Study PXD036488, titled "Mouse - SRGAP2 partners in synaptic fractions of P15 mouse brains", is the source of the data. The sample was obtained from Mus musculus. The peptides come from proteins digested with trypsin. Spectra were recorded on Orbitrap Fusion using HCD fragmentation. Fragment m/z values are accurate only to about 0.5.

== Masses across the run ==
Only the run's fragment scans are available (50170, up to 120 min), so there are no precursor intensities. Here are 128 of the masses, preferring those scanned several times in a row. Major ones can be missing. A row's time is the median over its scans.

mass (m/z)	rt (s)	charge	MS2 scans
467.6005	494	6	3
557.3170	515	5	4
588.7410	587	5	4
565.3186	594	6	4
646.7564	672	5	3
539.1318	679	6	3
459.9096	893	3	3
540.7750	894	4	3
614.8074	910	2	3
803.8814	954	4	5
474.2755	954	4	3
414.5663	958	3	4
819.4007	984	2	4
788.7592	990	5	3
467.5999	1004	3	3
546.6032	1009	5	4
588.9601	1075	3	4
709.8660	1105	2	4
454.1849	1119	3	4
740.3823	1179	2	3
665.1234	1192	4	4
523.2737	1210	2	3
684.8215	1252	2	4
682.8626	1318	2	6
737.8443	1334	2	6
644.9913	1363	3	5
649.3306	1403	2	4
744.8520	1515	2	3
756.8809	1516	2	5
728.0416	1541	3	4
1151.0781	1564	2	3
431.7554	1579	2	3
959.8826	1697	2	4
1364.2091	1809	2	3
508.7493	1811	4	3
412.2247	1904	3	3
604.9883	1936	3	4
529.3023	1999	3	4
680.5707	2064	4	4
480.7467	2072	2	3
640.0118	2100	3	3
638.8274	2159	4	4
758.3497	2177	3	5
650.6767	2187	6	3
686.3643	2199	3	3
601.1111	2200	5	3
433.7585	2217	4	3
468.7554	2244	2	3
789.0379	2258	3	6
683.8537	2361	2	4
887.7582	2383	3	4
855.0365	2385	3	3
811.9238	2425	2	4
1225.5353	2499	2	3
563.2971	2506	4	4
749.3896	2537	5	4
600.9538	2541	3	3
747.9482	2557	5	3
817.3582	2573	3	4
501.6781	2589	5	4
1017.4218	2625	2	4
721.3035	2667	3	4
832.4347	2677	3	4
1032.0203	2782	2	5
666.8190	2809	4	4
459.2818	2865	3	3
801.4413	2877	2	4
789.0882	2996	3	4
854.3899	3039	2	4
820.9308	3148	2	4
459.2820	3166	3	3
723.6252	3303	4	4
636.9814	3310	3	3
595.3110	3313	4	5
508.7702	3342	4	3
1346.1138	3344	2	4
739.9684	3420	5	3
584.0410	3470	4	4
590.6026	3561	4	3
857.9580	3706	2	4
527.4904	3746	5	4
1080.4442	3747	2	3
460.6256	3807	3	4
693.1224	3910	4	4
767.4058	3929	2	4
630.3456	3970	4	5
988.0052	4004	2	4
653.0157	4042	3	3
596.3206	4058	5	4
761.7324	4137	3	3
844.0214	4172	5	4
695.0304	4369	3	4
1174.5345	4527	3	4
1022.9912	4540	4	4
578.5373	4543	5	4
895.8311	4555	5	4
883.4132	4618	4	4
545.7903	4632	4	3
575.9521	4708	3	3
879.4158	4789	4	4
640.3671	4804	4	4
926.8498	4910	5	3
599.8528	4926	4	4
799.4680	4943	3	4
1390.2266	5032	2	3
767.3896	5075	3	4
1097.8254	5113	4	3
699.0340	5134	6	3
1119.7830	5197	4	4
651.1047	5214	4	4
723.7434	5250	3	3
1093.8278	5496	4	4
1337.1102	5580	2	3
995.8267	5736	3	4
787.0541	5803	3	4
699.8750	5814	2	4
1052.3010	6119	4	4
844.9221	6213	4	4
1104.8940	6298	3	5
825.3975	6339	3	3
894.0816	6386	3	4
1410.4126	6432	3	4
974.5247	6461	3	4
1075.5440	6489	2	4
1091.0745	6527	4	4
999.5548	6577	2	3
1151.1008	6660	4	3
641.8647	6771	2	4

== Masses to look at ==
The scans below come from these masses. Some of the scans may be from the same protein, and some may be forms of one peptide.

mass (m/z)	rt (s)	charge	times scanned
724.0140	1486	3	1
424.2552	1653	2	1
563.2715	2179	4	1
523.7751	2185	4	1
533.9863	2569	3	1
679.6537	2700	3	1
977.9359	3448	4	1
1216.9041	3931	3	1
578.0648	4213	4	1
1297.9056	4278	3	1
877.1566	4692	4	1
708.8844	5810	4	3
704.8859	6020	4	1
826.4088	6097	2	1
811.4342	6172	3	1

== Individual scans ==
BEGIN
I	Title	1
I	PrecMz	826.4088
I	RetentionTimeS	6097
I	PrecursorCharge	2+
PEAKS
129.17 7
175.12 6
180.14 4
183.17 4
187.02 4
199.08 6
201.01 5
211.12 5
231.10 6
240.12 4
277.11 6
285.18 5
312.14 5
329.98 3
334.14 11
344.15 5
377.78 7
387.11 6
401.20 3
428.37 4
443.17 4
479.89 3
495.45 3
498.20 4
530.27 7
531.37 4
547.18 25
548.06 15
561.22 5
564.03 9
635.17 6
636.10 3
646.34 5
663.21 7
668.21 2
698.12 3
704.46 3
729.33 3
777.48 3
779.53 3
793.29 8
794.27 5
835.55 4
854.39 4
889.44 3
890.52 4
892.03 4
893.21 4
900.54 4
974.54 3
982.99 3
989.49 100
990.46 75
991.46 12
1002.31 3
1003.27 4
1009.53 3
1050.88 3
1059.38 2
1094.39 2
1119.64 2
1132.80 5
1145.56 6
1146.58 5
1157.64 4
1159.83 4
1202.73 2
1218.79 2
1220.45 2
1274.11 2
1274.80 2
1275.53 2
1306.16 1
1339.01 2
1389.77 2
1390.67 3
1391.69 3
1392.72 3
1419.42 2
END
Suggested sequence: DDFEGVPVFVPFQR (confidence 99%)
Protein: Zinc finger protein 41 (Zfp41, Q02526)
Annotated peaks: {"989.49": "y8", "990.46": "y8 M+1", "547.18": "y4", "564.03": "b5", "793.29": "y6", "663.21": "b6", "530.27": "y4-NH3", "1145.56": "y10", "231.10": "b2", "635.17": "a6", "175.12": "y1", "1146.58": "y10 M+1", "285.18": "y2-H2O", "646.34": "y5", "794.27": "y6 M+1"}

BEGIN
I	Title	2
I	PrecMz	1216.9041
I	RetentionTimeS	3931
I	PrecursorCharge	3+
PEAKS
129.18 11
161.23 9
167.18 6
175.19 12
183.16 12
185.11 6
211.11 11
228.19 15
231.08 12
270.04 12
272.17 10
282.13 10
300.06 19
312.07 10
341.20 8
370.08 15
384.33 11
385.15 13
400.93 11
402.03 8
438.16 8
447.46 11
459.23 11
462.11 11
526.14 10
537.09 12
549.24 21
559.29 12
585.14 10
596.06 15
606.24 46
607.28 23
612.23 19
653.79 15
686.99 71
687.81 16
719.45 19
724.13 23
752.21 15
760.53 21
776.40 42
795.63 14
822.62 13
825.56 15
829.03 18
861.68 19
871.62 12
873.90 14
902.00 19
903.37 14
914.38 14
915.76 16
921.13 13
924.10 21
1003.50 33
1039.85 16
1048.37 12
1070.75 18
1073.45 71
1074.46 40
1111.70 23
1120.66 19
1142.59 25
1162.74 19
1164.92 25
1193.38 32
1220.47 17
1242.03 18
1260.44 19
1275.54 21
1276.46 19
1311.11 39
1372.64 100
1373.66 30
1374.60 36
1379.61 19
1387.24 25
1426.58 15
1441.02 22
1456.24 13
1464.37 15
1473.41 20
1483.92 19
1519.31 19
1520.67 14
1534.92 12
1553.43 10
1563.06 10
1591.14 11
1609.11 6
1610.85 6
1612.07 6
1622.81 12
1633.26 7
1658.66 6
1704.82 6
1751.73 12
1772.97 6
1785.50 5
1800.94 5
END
Suggested sequence: INSSVKFPSGNTVDGYSSSDSFPSDPEQIGSSVTR (confidence 99%)
Protein: RalBP1-associated Eps domain-containing protein 1 (Reps1, O54916)
Annotated peaks: {"1372.64": "y13", "1073.45": "y10 or y20(2+)", "686.99": "y13(2+)", "606.24": "y6", "776.40": "b7", "1373.66": "y13 M+1", "607.28": "y6 M+1", "760.53": "y14(2+)", "549.24": "y5", "1275.54": "y12", "719.45": "y7", "612.23": "b6-NH3", "1276.46": "y12 M+1", "228.19": "b2", "385.15": "b4-NH3", "921.13": "b18(2+)", "175.19": "y1", "462.11": "y4", "1704.82": "y16-NH3", "1658.66": "y32-H2O(2+)"}

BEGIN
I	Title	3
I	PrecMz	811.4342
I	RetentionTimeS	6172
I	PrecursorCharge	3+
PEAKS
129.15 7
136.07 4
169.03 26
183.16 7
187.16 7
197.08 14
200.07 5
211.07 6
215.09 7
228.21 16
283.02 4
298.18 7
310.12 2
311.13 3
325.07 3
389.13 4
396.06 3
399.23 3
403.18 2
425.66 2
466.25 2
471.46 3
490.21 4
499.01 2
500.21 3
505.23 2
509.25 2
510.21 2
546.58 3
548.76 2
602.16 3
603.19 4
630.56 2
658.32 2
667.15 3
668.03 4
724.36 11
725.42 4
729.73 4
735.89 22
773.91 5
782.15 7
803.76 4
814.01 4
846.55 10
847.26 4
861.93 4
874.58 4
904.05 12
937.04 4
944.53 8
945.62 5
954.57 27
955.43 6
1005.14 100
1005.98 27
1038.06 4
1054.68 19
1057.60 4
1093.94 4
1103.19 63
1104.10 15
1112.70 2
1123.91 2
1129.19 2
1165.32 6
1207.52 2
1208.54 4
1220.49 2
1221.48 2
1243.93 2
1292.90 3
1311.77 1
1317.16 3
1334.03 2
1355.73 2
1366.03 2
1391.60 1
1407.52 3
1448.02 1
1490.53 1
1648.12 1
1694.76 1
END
Suggested sequence: LNPVTTDEDLEIIFSRFGPIR (confidence 99%)
Protein: Peptidyl-prolyl cis-trans isomerase-like 4 (Ppil4, Q9CXG3)
Annotated peaks: {"1005.14": "y17(2+)", "1103.19": "y19(2+)", "954.57": "y16(2+)", "735.89": "y19(3+)", "1054.68": "y18(2+)", "228.21": "b2", "904.05": "y15(2+)", "724.36": "y12(2+) or b7-NH3", "846.55": "y14(2+)", "782.15": "y13(2+)", "211.07": "b2-NH3", "200.07": "a2", "668.03": "y11(2+)", "325.07": "b3"}

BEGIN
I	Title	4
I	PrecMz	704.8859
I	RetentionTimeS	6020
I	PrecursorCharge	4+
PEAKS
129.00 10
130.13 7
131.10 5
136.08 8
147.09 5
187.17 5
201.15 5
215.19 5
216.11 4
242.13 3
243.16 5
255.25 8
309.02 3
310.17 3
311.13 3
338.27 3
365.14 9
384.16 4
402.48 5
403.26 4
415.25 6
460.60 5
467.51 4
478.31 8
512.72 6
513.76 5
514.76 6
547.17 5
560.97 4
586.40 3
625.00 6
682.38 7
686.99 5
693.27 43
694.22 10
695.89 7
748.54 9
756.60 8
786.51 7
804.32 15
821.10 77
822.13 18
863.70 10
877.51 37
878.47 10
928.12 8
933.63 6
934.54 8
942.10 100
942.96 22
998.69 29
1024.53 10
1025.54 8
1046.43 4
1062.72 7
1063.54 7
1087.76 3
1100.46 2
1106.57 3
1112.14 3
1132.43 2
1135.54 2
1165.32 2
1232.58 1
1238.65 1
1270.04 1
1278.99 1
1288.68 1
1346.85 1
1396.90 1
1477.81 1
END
Suggested sequence: TEITELRRTLQGLEIELQSQLSMK (confidence 98%)
Protein: Keratin, type I cytoskeletal 13 (Krt13, P08730) (or a close relative), a common contaminant
Annotated peaks: {"942.10": "b16(2+)", "821.10": "b14(2+)", "693.27": "y6", "877.51": "b15(2+)", "998.69": "b17(2+)", "804.32": "y7-NH3", "694.22": "y6 M+1", "129.00": "y1-H2O", "748.54": "y19(3+)", "365.14": "y3", "934.54": "y8", "756.60": "b13(2+)", "478.31": "y4", "1062.72": "b18(2+)", "147.09": "y1", "1046.43": "y9-NH3", "1100.46": "b9"}

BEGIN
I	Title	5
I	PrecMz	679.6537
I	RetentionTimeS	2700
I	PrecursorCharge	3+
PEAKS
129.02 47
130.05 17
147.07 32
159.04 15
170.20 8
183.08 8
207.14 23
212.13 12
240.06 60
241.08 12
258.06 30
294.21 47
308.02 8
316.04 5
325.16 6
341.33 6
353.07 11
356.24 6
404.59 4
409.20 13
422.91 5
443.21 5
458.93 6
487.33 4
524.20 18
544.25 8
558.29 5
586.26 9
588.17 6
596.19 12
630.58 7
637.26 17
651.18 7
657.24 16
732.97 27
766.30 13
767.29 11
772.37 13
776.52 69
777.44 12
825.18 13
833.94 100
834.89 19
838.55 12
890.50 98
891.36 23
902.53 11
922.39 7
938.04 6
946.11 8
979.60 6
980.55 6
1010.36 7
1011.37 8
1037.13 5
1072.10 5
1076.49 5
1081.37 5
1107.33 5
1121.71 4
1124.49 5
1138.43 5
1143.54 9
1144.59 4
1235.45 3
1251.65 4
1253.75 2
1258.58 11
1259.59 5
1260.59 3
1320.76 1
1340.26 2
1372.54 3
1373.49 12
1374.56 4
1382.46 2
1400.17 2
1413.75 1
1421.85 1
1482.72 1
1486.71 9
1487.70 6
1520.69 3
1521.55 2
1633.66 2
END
Suggested sequence: EQLDSGRIGADEEIDDFK (confidence 99%)
Protein: Peptidyl-prolyl cis-trans isomerase-like 4 (Ppil4, Q9CXG3)
Annotated peaks: {"833.94": "y15(2+)", "890.50": "y16(2+)", "776.52": "y14(2+)", "240.06": "b2-H2O", "129.02": "y1-H2O", "294.21": "y2", "147.07": "y1", "258.06": "b2", "732.97": "y13(2+)", "524.20": "y4", "637.26": "y5", "409.20": "y3", "766.30": "y6", "353.07": "b3-H2O", "946.11": "b17(2+)", "1010.36": "y8", "1124.49": "b11-H2O", "1081.37": "y9", "1138.43": "y10", "1251.65": "y11"}

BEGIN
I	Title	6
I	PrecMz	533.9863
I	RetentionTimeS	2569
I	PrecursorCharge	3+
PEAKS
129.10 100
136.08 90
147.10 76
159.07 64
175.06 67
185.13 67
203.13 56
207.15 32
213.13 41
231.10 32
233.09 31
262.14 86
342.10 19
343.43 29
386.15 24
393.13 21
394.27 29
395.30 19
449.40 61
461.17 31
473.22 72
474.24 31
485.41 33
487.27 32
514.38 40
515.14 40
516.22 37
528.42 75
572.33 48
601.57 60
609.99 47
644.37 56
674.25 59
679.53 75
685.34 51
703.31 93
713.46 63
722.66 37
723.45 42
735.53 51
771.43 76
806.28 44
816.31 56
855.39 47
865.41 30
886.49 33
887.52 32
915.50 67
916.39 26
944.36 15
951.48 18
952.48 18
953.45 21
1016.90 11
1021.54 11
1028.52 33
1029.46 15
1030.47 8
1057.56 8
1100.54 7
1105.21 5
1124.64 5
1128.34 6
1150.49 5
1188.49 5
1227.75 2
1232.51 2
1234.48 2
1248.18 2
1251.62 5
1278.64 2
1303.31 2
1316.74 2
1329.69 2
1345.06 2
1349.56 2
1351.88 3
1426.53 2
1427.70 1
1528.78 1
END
Suggested sequence: KQASESGKVIVLVNK (confidence 98%)
Protein: Interferon-induced helicase C domain-containing protein 1 (Ifih1, Q8R5F7)
Annotated peaks: {"129.10": "b2(2+) or y1-H2O", "147.10": "y1", "473.22": "y4", "915.50": "b9", "816.31": "b8", "685.34": "y6", "572.33": "y5", "515.14": "b10(2+)", "1028.52": "b10", "485.41": "y9(2+)", "474.24": "y4 M+1", "343.43": "y6(2+) or b10(3+)", "916.39": "b9 M+1", "393.13": "y7(2+)", "342.10": "y3-H2O", "1029.46": "b10 M+1"}

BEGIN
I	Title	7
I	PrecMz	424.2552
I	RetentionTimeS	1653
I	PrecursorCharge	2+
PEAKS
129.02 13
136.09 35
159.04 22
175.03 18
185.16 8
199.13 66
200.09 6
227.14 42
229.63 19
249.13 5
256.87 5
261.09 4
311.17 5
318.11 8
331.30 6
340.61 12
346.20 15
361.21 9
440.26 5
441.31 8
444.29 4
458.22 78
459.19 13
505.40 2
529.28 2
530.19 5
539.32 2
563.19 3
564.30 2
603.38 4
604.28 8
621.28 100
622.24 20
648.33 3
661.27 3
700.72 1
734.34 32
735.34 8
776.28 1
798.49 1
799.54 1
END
Suggested sequence: ILYPSVR (confidence 99%)
Protein: Diacylglycerol kinase delta (Dgkd, E9PUQ8)
Annotated peaks: {"621.28": "y5", "458.22": "y4", "199.13": "a2", "227.14": "b2", "136.09": "Y immonium", "734.34": "y6", "622.24": "y5 M+1", "229.63": "y4(2+)", "175.03": "y1", "459.19": "y4 M+1", "361.21": "y3", "604.28": "y5-NH3", "735.34": "y6 M+1", "440.26": "y4-H2O", "311.17": "y5(2+)", "603.38": "y5-H2O"}

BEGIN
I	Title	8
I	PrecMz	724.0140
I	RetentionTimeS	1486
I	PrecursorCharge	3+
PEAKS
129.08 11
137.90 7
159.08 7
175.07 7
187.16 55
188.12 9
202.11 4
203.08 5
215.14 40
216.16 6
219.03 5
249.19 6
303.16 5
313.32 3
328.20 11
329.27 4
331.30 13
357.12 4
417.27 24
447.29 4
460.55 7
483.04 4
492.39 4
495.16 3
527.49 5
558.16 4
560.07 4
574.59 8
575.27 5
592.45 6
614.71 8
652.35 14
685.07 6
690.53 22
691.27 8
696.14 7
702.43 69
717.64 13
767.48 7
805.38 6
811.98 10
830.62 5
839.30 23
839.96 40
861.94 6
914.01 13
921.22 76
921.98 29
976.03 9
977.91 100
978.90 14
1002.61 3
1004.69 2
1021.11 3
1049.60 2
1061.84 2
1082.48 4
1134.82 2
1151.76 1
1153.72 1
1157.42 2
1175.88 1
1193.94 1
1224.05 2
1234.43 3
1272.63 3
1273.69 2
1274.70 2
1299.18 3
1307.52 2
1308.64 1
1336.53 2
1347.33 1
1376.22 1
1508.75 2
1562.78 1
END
Suggested sequence: no confident match

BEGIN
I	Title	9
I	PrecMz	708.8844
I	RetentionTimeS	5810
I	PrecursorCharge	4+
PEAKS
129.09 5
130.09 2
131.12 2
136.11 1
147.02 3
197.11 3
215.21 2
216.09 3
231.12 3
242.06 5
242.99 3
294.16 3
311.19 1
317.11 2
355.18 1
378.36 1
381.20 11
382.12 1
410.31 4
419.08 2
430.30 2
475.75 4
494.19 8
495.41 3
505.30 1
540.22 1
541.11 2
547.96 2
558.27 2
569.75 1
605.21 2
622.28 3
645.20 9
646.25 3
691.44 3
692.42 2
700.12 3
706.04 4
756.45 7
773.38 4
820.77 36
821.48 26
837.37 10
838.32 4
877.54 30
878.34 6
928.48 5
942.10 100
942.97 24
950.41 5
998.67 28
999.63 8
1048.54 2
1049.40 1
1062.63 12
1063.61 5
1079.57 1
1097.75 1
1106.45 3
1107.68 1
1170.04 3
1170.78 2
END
Relative to scan 4, this peptide measures about 15.99 Da heavier. The peaks in common include that scan's b13(2+), b14(2+), b15(2+), b16(2+), b17(2+), b18(2+) and y1. Moved by the same mass: that scan's y3 to 381.20, y4 to 494.19, y8 to 950.41.
Suggested sequence: TEITELRRTLQGLEIELQSQLSM[+15.9949]K (confidence 99%)
Protein: Keratin, type I cytoskeletal 13 (Krt13, P08730) (or a close relative), a common contaminant
Annotated peaks: {"942.10": "b16(2+)", "820.77": "b14(2+)", "877.54": "b15(2+)", "998.67": "b17(2+)", "1062.63": "b18(2+)", "381.20": "y3", "837.37": "y7", "494.19": "y4", "756.45": "b13(2+)", "129.09": "y1-H2O", "950.41": "y8", "838.32": "y7 M+1", "475.75": "y8(2+)", "622.28": "y5", "231.12": "b2", "147.02": "y1", "294.16": "y2", "700.12": "b12(2+)", "1170.04": "b20(2+)", "605.21": "y5-NH3", "382.12": "y3 M+1"}

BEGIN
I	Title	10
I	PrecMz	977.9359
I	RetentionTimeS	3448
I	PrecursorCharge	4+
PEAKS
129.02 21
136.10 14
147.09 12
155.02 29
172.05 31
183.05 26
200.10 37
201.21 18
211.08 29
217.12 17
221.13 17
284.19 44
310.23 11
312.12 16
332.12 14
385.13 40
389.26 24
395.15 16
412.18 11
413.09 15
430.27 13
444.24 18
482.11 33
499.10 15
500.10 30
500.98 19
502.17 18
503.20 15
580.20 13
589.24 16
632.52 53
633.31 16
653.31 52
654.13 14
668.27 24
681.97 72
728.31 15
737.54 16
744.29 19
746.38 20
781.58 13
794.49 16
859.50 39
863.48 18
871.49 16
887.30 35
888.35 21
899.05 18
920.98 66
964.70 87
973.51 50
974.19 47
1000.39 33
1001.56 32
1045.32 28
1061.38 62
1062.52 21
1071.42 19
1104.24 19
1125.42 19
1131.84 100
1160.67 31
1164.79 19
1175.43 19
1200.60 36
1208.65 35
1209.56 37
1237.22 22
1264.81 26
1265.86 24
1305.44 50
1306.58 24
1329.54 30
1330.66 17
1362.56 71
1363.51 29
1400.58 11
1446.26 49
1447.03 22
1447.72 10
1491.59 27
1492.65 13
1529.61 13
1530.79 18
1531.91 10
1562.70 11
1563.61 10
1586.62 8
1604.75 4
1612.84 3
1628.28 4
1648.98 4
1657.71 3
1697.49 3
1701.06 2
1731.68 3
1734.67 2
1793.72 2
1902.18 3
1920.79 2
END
Suggested sequence: QATESPAYGIPLKDGSEQTDEEAEGPFSDDEMVTHK (confidence 99%)
Protein: Receptor expression-enhancing protein 3 (Reep3, Q99KK1)
Annotated peaks: {"1131.84": "y31(3+)", "964.70": "y26(3+)", "681.97": "y12(2+)", "1362.56": "y12", "1061.38": "y9", "653.31": "y11(2+)", "1305.44": "y11", "973.51": "p-H2O(4+)", "1446.26": "y26(2+)", "974.19": "y8", "284.19": "y2", "385.13": "y3", "859.50": "y7", "200.10": "b2", "1209.56": "b23(2+)", "1200.60": "b23-H2O(2+) or a12", "1208.65": "y10", "887.30": "b9-H2O", "1000.39": "b10-H2O", "1160.67": "y32(3+)", "172.05": "a2", "500.10": "b5-NH3", "1363.51": "y12 M+1", "1045.32": "b20(2+)", "1491.59": "y13", "183.05": "b2-NH3", "668.27": "b7-NH3", "1306.58": "y11 M+1", "1237.22": "y34(3+)", "129.02": "y1-H2O", "1062.52": "y9 M+1", "888.35": "b9-H2O M+1", "746.38": "y13(2+)", "744.29": "y6", "794.49": "y21(3+)", "499.10": "b5-H2O", "413.09": "b4-NH3", "136.10": "Y immonium", "430.27": "b4 or y7(2+)", "1492.65": "y13 M+1", "147.09": "y1", "1562.70": "y14", "412.18": "b4-H2O", "1563.61": "y14 M+1", "1612.84": "y29(2+)"}

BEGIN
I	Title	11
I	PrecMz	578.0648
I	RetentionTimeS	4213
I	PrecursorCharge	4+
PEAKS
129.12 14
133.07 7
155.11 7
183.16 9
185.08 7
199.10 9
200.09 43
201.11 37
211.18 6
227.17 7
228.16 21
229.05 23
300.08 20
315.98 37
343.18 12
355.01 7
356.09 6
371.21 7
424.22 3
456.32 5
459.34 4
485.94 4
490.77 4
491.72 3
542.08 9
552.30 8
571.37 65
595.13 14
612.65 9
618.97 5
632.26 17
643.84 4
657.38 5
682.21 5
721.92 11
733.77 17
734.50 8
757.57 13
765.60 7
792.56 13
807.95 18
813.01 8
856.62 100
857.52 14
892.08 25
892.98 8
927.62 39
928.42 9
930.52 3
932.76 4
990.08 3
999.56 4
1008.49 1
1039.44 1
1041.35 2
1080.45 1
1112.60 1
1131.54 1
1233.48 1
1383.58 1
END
Suggested sequence: NLDLAAPTAEEAQRWVRGLAK (confidence 99%)
Protein: 1-phosphatidylinositol 4,5-bisphosphate phosphodiesterase delta-3 (Plcd3, Q8K2J0)
Annotated peaks: {"856.62": "y15(2+)", "571.37": "y15(3+)", "200.09": "a2 or y2-H2O", "927.62": "y17(2+)", "892.08": "y16(2+)", "228.16": "b2", "807.95": "y14(2+)", "595.13": "y16(3+)", "129.12": "y1-H2O", "757.57": "y13(2+)", "343.18": "b3", "721.92": "y12(2+) or b20(3+)", "371.21": "y4-NH3", "211.18": "b2-NH3", "456.32": "b4", "657.38": "y11(2+)", "618.97": "y17(3+)", "990.08": "b18(2+)"}

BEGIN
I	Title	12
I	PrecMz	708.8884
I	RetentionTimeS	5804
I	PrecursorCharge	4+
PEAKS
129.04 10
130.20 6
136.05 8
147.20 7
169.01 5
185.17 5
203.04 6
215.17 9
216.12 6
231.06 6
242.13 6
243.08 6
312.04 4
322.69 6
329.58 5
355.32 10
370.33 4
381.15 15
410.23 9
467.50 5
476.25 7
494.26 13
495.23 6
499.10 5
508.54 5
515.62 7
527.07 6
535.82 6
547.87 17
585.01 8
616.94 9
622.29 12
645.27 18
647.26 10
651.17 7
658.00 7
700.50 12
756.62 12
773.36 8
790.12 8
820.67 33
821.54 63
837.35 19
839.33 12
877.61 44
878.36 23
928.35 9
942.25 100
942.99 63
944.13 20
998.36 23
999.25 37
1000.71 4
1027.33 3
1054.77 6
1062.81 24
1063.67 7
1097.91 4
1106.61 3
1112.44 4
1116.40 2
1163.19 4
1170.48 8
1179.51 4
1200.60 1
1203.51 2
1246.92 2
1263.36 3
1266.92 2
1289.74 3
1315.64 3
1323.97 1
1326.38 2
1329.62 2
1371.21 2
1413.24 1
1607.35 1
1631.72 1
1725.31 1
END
The same precursor as scan 9 and at about the same time. Recurring here: that scan's b17(2+), b18(2+), b20(2+), y1, y3, y4, y5 and y7.
Suggested sequence: TEITELRRTLQGLEIELQSQLSM[+15.9949]K (confidence 90%)
Protein: Keratin, type I cytoskeletal 13 (Krt13, P08730) (or a close relative), a common contaminant
Annotated peaks: {"942.25": "b16(2+)", "877.61": "b15(2+)", "820.67": "b14(2+)", "1062.81": "b18(2+)", "998.36": "b17(2+)", "837.35": "y7", "547.87": "b14(3+)", "381.15": "y3", "494.26": "y4", "622.29": "y5", "756.62": "b13(2+)", "129.04": "y1-H2O", "355.32": "y6(2+)", "1170.48": "b20(2+)", "147.20": "y1", "476.25": "y4-H2O", "203.04": "a2", "231.06": "b2"}

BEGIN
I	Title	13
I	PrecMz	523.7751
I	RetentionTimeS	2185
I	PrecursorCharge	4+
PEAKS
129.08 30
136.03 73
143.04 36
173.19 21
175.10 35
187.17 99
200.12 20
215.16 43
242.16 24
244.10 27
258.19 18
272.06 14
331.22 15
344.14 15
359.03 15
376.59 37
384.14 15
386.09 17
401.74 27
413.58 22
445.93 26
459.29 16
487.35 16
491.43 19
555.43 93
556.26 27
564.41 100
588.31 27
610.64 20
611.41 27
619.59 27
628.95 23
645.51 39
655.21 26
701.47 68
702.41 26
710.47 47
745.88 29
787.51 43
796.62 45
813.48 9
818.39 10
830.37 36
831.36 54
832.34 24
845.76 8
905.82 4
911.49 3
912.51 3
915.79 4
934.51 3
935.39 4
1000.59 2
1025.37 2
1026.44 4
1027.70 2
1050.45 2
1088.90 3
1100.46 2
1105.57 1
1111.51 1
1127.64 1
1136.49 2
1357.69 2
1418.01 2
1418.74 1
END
Suggested sequence: AATSAVTAYEPLDSLDRRR (confidence 99%)
Protein: RNA-binding protein 15 (Rbm15, Q0VBL3)
Annotated peaks: {"564.41": "y9(2+)", "555.43": "y9-H2O(2+)", "136.03": "Y immonium", "701.47": "y11-H2O(2+)", "710.47": "y11(2+)", "796.62": "y13(2+)", "787.51": "y13-H2O(2+)", "376.59": "y9(3+)", "143.04": "b2", "175.10": "y1", "745.88": "y12(2+) or b15(2+)", "588.31": "b12(2+) or y15(3+)", "244.10": "b3", "401.74": "y6(2+)", "655.21": "b8-H2O", "628.95": "y10(2+)", "487.35": "y3", "459.29": "y7(2+)", "331.22": "y2 or b4", "384.14": "b5-H2O", "818.39": "b9-H2O", "845.76": "y14(2+)", "915.79": "y16-H2O(2+)", "1127.64": "y9"}

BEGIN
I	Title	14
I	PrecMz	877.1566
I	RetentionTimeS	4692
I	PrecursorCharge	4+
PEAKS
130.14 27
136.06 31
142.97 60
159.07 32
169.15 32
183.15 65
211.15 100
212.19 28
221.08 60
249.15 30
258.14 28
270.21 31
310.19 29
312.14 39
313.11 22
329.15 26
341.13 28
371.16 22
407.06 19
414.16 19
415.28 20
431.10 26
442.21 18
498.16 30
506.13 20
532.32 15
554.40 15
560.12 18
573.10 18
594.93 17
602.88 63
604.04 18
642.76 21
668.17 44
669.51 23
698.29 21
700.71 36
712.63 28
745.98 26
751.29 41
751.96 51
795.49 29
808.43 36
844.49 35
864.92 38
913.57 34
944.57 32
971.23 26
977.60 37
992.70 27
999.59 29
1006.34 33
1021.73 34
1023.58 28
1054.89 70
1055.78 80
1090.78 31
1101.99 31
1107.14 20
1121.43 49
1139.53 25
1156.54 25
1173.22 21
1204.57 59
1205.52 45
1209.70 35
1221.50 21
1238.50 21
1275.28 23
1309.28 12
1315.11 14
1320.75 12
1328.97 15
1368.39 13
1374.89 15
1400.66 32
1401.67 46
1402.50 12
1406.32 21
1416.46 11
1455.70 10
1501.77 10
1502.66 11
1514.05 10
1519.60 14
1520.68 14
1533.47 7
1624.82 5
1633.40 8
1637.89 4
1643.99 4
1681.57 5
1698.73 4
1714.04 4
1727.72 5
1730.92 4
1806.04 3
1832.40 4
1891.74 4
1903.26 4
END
Suggested sequence: AAADLMTYCDAHACEDPLITPVPTSENPFREK (confidence 98%)
Protein: Guanine nucleotide-binding protein G(I)/G(S)/G(O) subunit gamma-3 (Gng3, P63216)
Annotated peaks: {"602.88": "y10(2+)", "142.97": "b2", "1204.57": "y10", "1205.52": "y10 M+1", "668.17": "b13(2+)", "751.29": "y13(2+)", "1006.34": "y8", "1400.66": "y12", "136.06": "Y immonium", "1101.99": "b21(2+)", "258.14": "y2-H2O", "329.15": "b4", "414.16": "y3-H2O or a5", "573.10": "b6", "442.21": "b5", "554.40": "y9(2+)", "1502.66": "y13 M+1", "1416.46": "y25(2+)", "1501.77": "y13", "1681.57": "b16", "1727.72": "y15", "1637.89": "y29-H2O(2+)", "1891.74": "b18"}

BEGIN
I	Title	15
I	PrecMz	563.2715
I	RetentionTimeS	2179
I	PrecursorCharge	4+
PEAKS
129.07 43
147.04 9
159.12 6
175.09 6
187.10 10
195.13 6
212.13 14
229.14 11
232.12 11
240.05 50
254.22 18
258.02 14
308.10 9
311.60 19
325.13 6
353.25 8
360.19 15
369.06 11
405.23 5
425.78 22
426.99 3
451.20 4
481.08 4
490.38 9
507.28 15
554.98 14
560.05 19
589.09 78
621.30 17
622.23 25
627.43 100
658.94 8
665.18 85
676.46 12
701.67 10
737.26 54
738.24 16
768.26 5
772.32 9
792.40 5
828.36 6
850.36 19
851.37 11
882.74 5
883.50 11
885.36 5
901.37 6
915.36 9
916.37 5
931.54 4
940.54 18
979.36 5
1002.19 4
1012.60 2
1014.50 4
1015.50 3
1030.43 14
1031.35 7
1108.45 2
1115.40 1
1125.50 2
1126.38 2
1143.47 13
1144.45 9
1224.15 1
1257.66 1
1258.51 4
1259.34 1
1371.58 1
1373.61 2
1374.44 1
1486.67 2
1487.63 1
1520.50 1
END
Compared with scan 5, the neutral mass is about 213.12 Da heavier. Shared peaks include that scan's b2. Shifted by that mass: that scan's y1 to 360.19 (y3 here), y2 to 507.28 (y4 here), y3 to 622.23 (y5 here), y4 to 737.26 (y6 here), y5 to 850.36 (y7 here).
Suggested sequence: EQLDSGRIGADEEIDDFKGR (confidence 99%)
Protein: Peptidyl-prolyl cis-trans isomerase-like 4 (Ppil4, Q9CXG3)
Annotated peaks: {"627.43": "y17(3+) or b12-H2O(2+)", "665.18": "y18(3+)", "589.09": "y16(3+)", "737.26": "y6", "240.05": "b2-H2O", "622.23": "y5", "425.78": "y7(2+)", "850.36": "y7", "560.05": "y15(3+)", "311.60": "y5(2+)", "940.54": "y17(2+)", "254.22": "y4(2+)", "738.24": "y6 M+1", "507.28": "y4", "360.19": "y3", "554.98": "y9(2+)", "258.02": "b2", "676.46": "y12(2+)", "851.37": "y7 M+1", "232.12": "y2", "369.06": "y6(2+)", "490.38": "y8(2+)", "175.09": "y1", "882.74": "y16(2+)", "768.26": "b7-H2O", "979.36": "y8", "931.54": "y17-H2O(2+)", "451.20": "y12(3+)", "1125.50": "b11-NH3", "1108.45": "y9", "1126.38": "b11-NH3 M+1"}

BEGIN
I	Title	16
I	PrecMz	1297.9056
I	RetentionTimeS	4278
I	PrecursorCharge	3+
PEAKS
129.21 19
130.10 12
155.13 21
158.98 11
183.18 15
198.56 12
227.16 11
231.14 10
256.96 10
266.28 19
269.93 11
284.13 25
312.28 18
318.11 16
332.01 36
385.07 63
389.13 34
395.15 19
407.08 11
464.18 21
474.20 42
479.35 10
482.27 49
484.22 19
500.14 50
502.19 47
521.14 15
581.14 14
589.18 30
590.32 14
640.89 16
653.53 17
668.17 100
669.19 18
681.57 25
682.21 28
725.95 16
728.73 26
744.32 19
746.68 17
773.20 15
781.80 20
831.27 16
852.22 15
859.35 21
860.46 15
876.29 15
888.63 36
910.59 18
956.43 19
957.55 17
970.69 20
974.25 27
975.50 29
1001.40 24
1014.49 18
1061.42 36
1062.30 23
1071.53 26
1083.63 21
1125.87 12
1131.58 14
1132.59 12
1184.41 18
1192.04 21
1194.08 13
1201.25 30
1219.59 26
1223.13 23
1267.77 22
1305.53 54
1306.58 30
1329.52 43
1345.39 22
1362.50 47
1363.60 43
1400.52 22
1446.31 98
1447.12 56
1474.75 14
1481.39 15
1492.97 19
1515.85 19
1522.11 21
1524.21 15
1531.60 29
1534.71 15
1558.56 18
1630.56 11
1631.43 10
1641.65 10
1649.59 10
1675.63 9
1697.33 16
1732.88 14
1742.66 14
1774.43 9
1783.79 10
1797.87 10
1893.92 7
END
Relative to scan 10, this peptide measures about 17.02 Da lighter. Recurring here: that scan's y3, y6, y7, y8, y9, y11, y12 and y26(2+). Shifted by that mass, divided by the ion's charge: scan 10's b23(2+) to 1201.25.
Suggested sequence: [-17.0265]-QATESPAYGIPLKDGSEQTDEEAEGPFSDDEMVTHK (confidence 99%)
Protein: Receptor expression-enhancing protein 3 (Reep3, Q99KK1)
Annotated peaks: {"668.17": "b7", "1446.31": "y26(2+)", "385.07": "y3", "1305.53": "y11", "500.14": "b5", "1362.50": "y12", "1363.60": "y12 M+1", "1061.42": "y9", "1306.58": "y11 M+1", "1201.25": "b23(2+)", "1531.60": "y28(2+)", "974.25": "y8", "1219.59": "y22(2+)", "284.13": "y2", "1001.40": "b10", "1062.30": "y9 M+1", "1522.11": "y28-H2O(2+)", "1192.04": "b23-H2O(2+)", "859.35": "y7", "781.80": "y14(2+)", "395.15": "b4-H2O", "484.22": "y4", "744.32": "y6", "669.19": "b7 M+1", "831.27": "b8"}

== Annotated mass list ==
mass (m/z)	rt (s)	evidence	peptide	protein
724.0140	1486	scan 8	unknown	-
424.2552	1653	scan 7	ILYPSVR	Dgkd
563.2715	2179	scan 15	EQLDSGRIGADEEIDDFKGR	Ppil4
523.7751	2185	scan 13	AATSAVTAYEPLDSLDRRR	Rbm15
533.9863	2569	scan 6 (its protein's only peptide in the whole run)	KQASESGKVIVLVNK	Ifih1 (rests on one peptide)
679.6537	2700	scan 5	EQLDSGRIGADEEIDDFK	Ppil4
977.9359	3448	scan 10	QATESPAYGIPLKDGSEQTDEEAEGPFSDDEMVTHK	Reep3
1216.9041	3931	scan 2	INSSVKFPSGNTVDGYSSSDSFPSDPEQIGSSVTR	Reps1
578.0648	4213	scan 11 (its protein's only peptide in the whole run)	NLDLAAPTAEEAQRWVRGLAK	Plcd3 (rests on one peptide)
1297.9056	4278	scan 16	[-17.0265]-QATESPAYGIPLKDGSEQTDEEAEGPFSDDEMVTHK	Reep3
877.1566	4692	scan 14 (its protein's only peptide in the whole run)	AAADLMTYCDAHACEDPLITPVPTSENPFREK	Gng3 (rests on one peptide)
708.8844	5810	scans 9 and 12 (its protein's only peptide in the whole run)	TEITELRRTLQGLEIELQSQLSM[+15.9949]K	Krt13 (or a close relative), a contaminant (rests on one peptide)
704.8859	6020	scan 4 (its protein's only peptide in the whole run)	TEITELRRTLQGLEIELQSQLSMK	Krt13 (or a close relative), a contaminant (rests on one peptide)
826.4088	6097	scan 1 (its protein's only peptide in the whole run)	DDFEGVPVFVPFQR	Zfp41 (rests on one peptide)
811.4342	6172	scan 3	LNPVTTDEDLEIIFSRFGPIR	Ppil4

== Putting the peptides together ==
- Scans 3, 5 and 15: 3 peptides of Peptidyl-prolyl cis-trans isomerase-like 4 (Ppil4, Q9CXG3). These scans cover residues 184-203 and 247-267 of its 492 residues.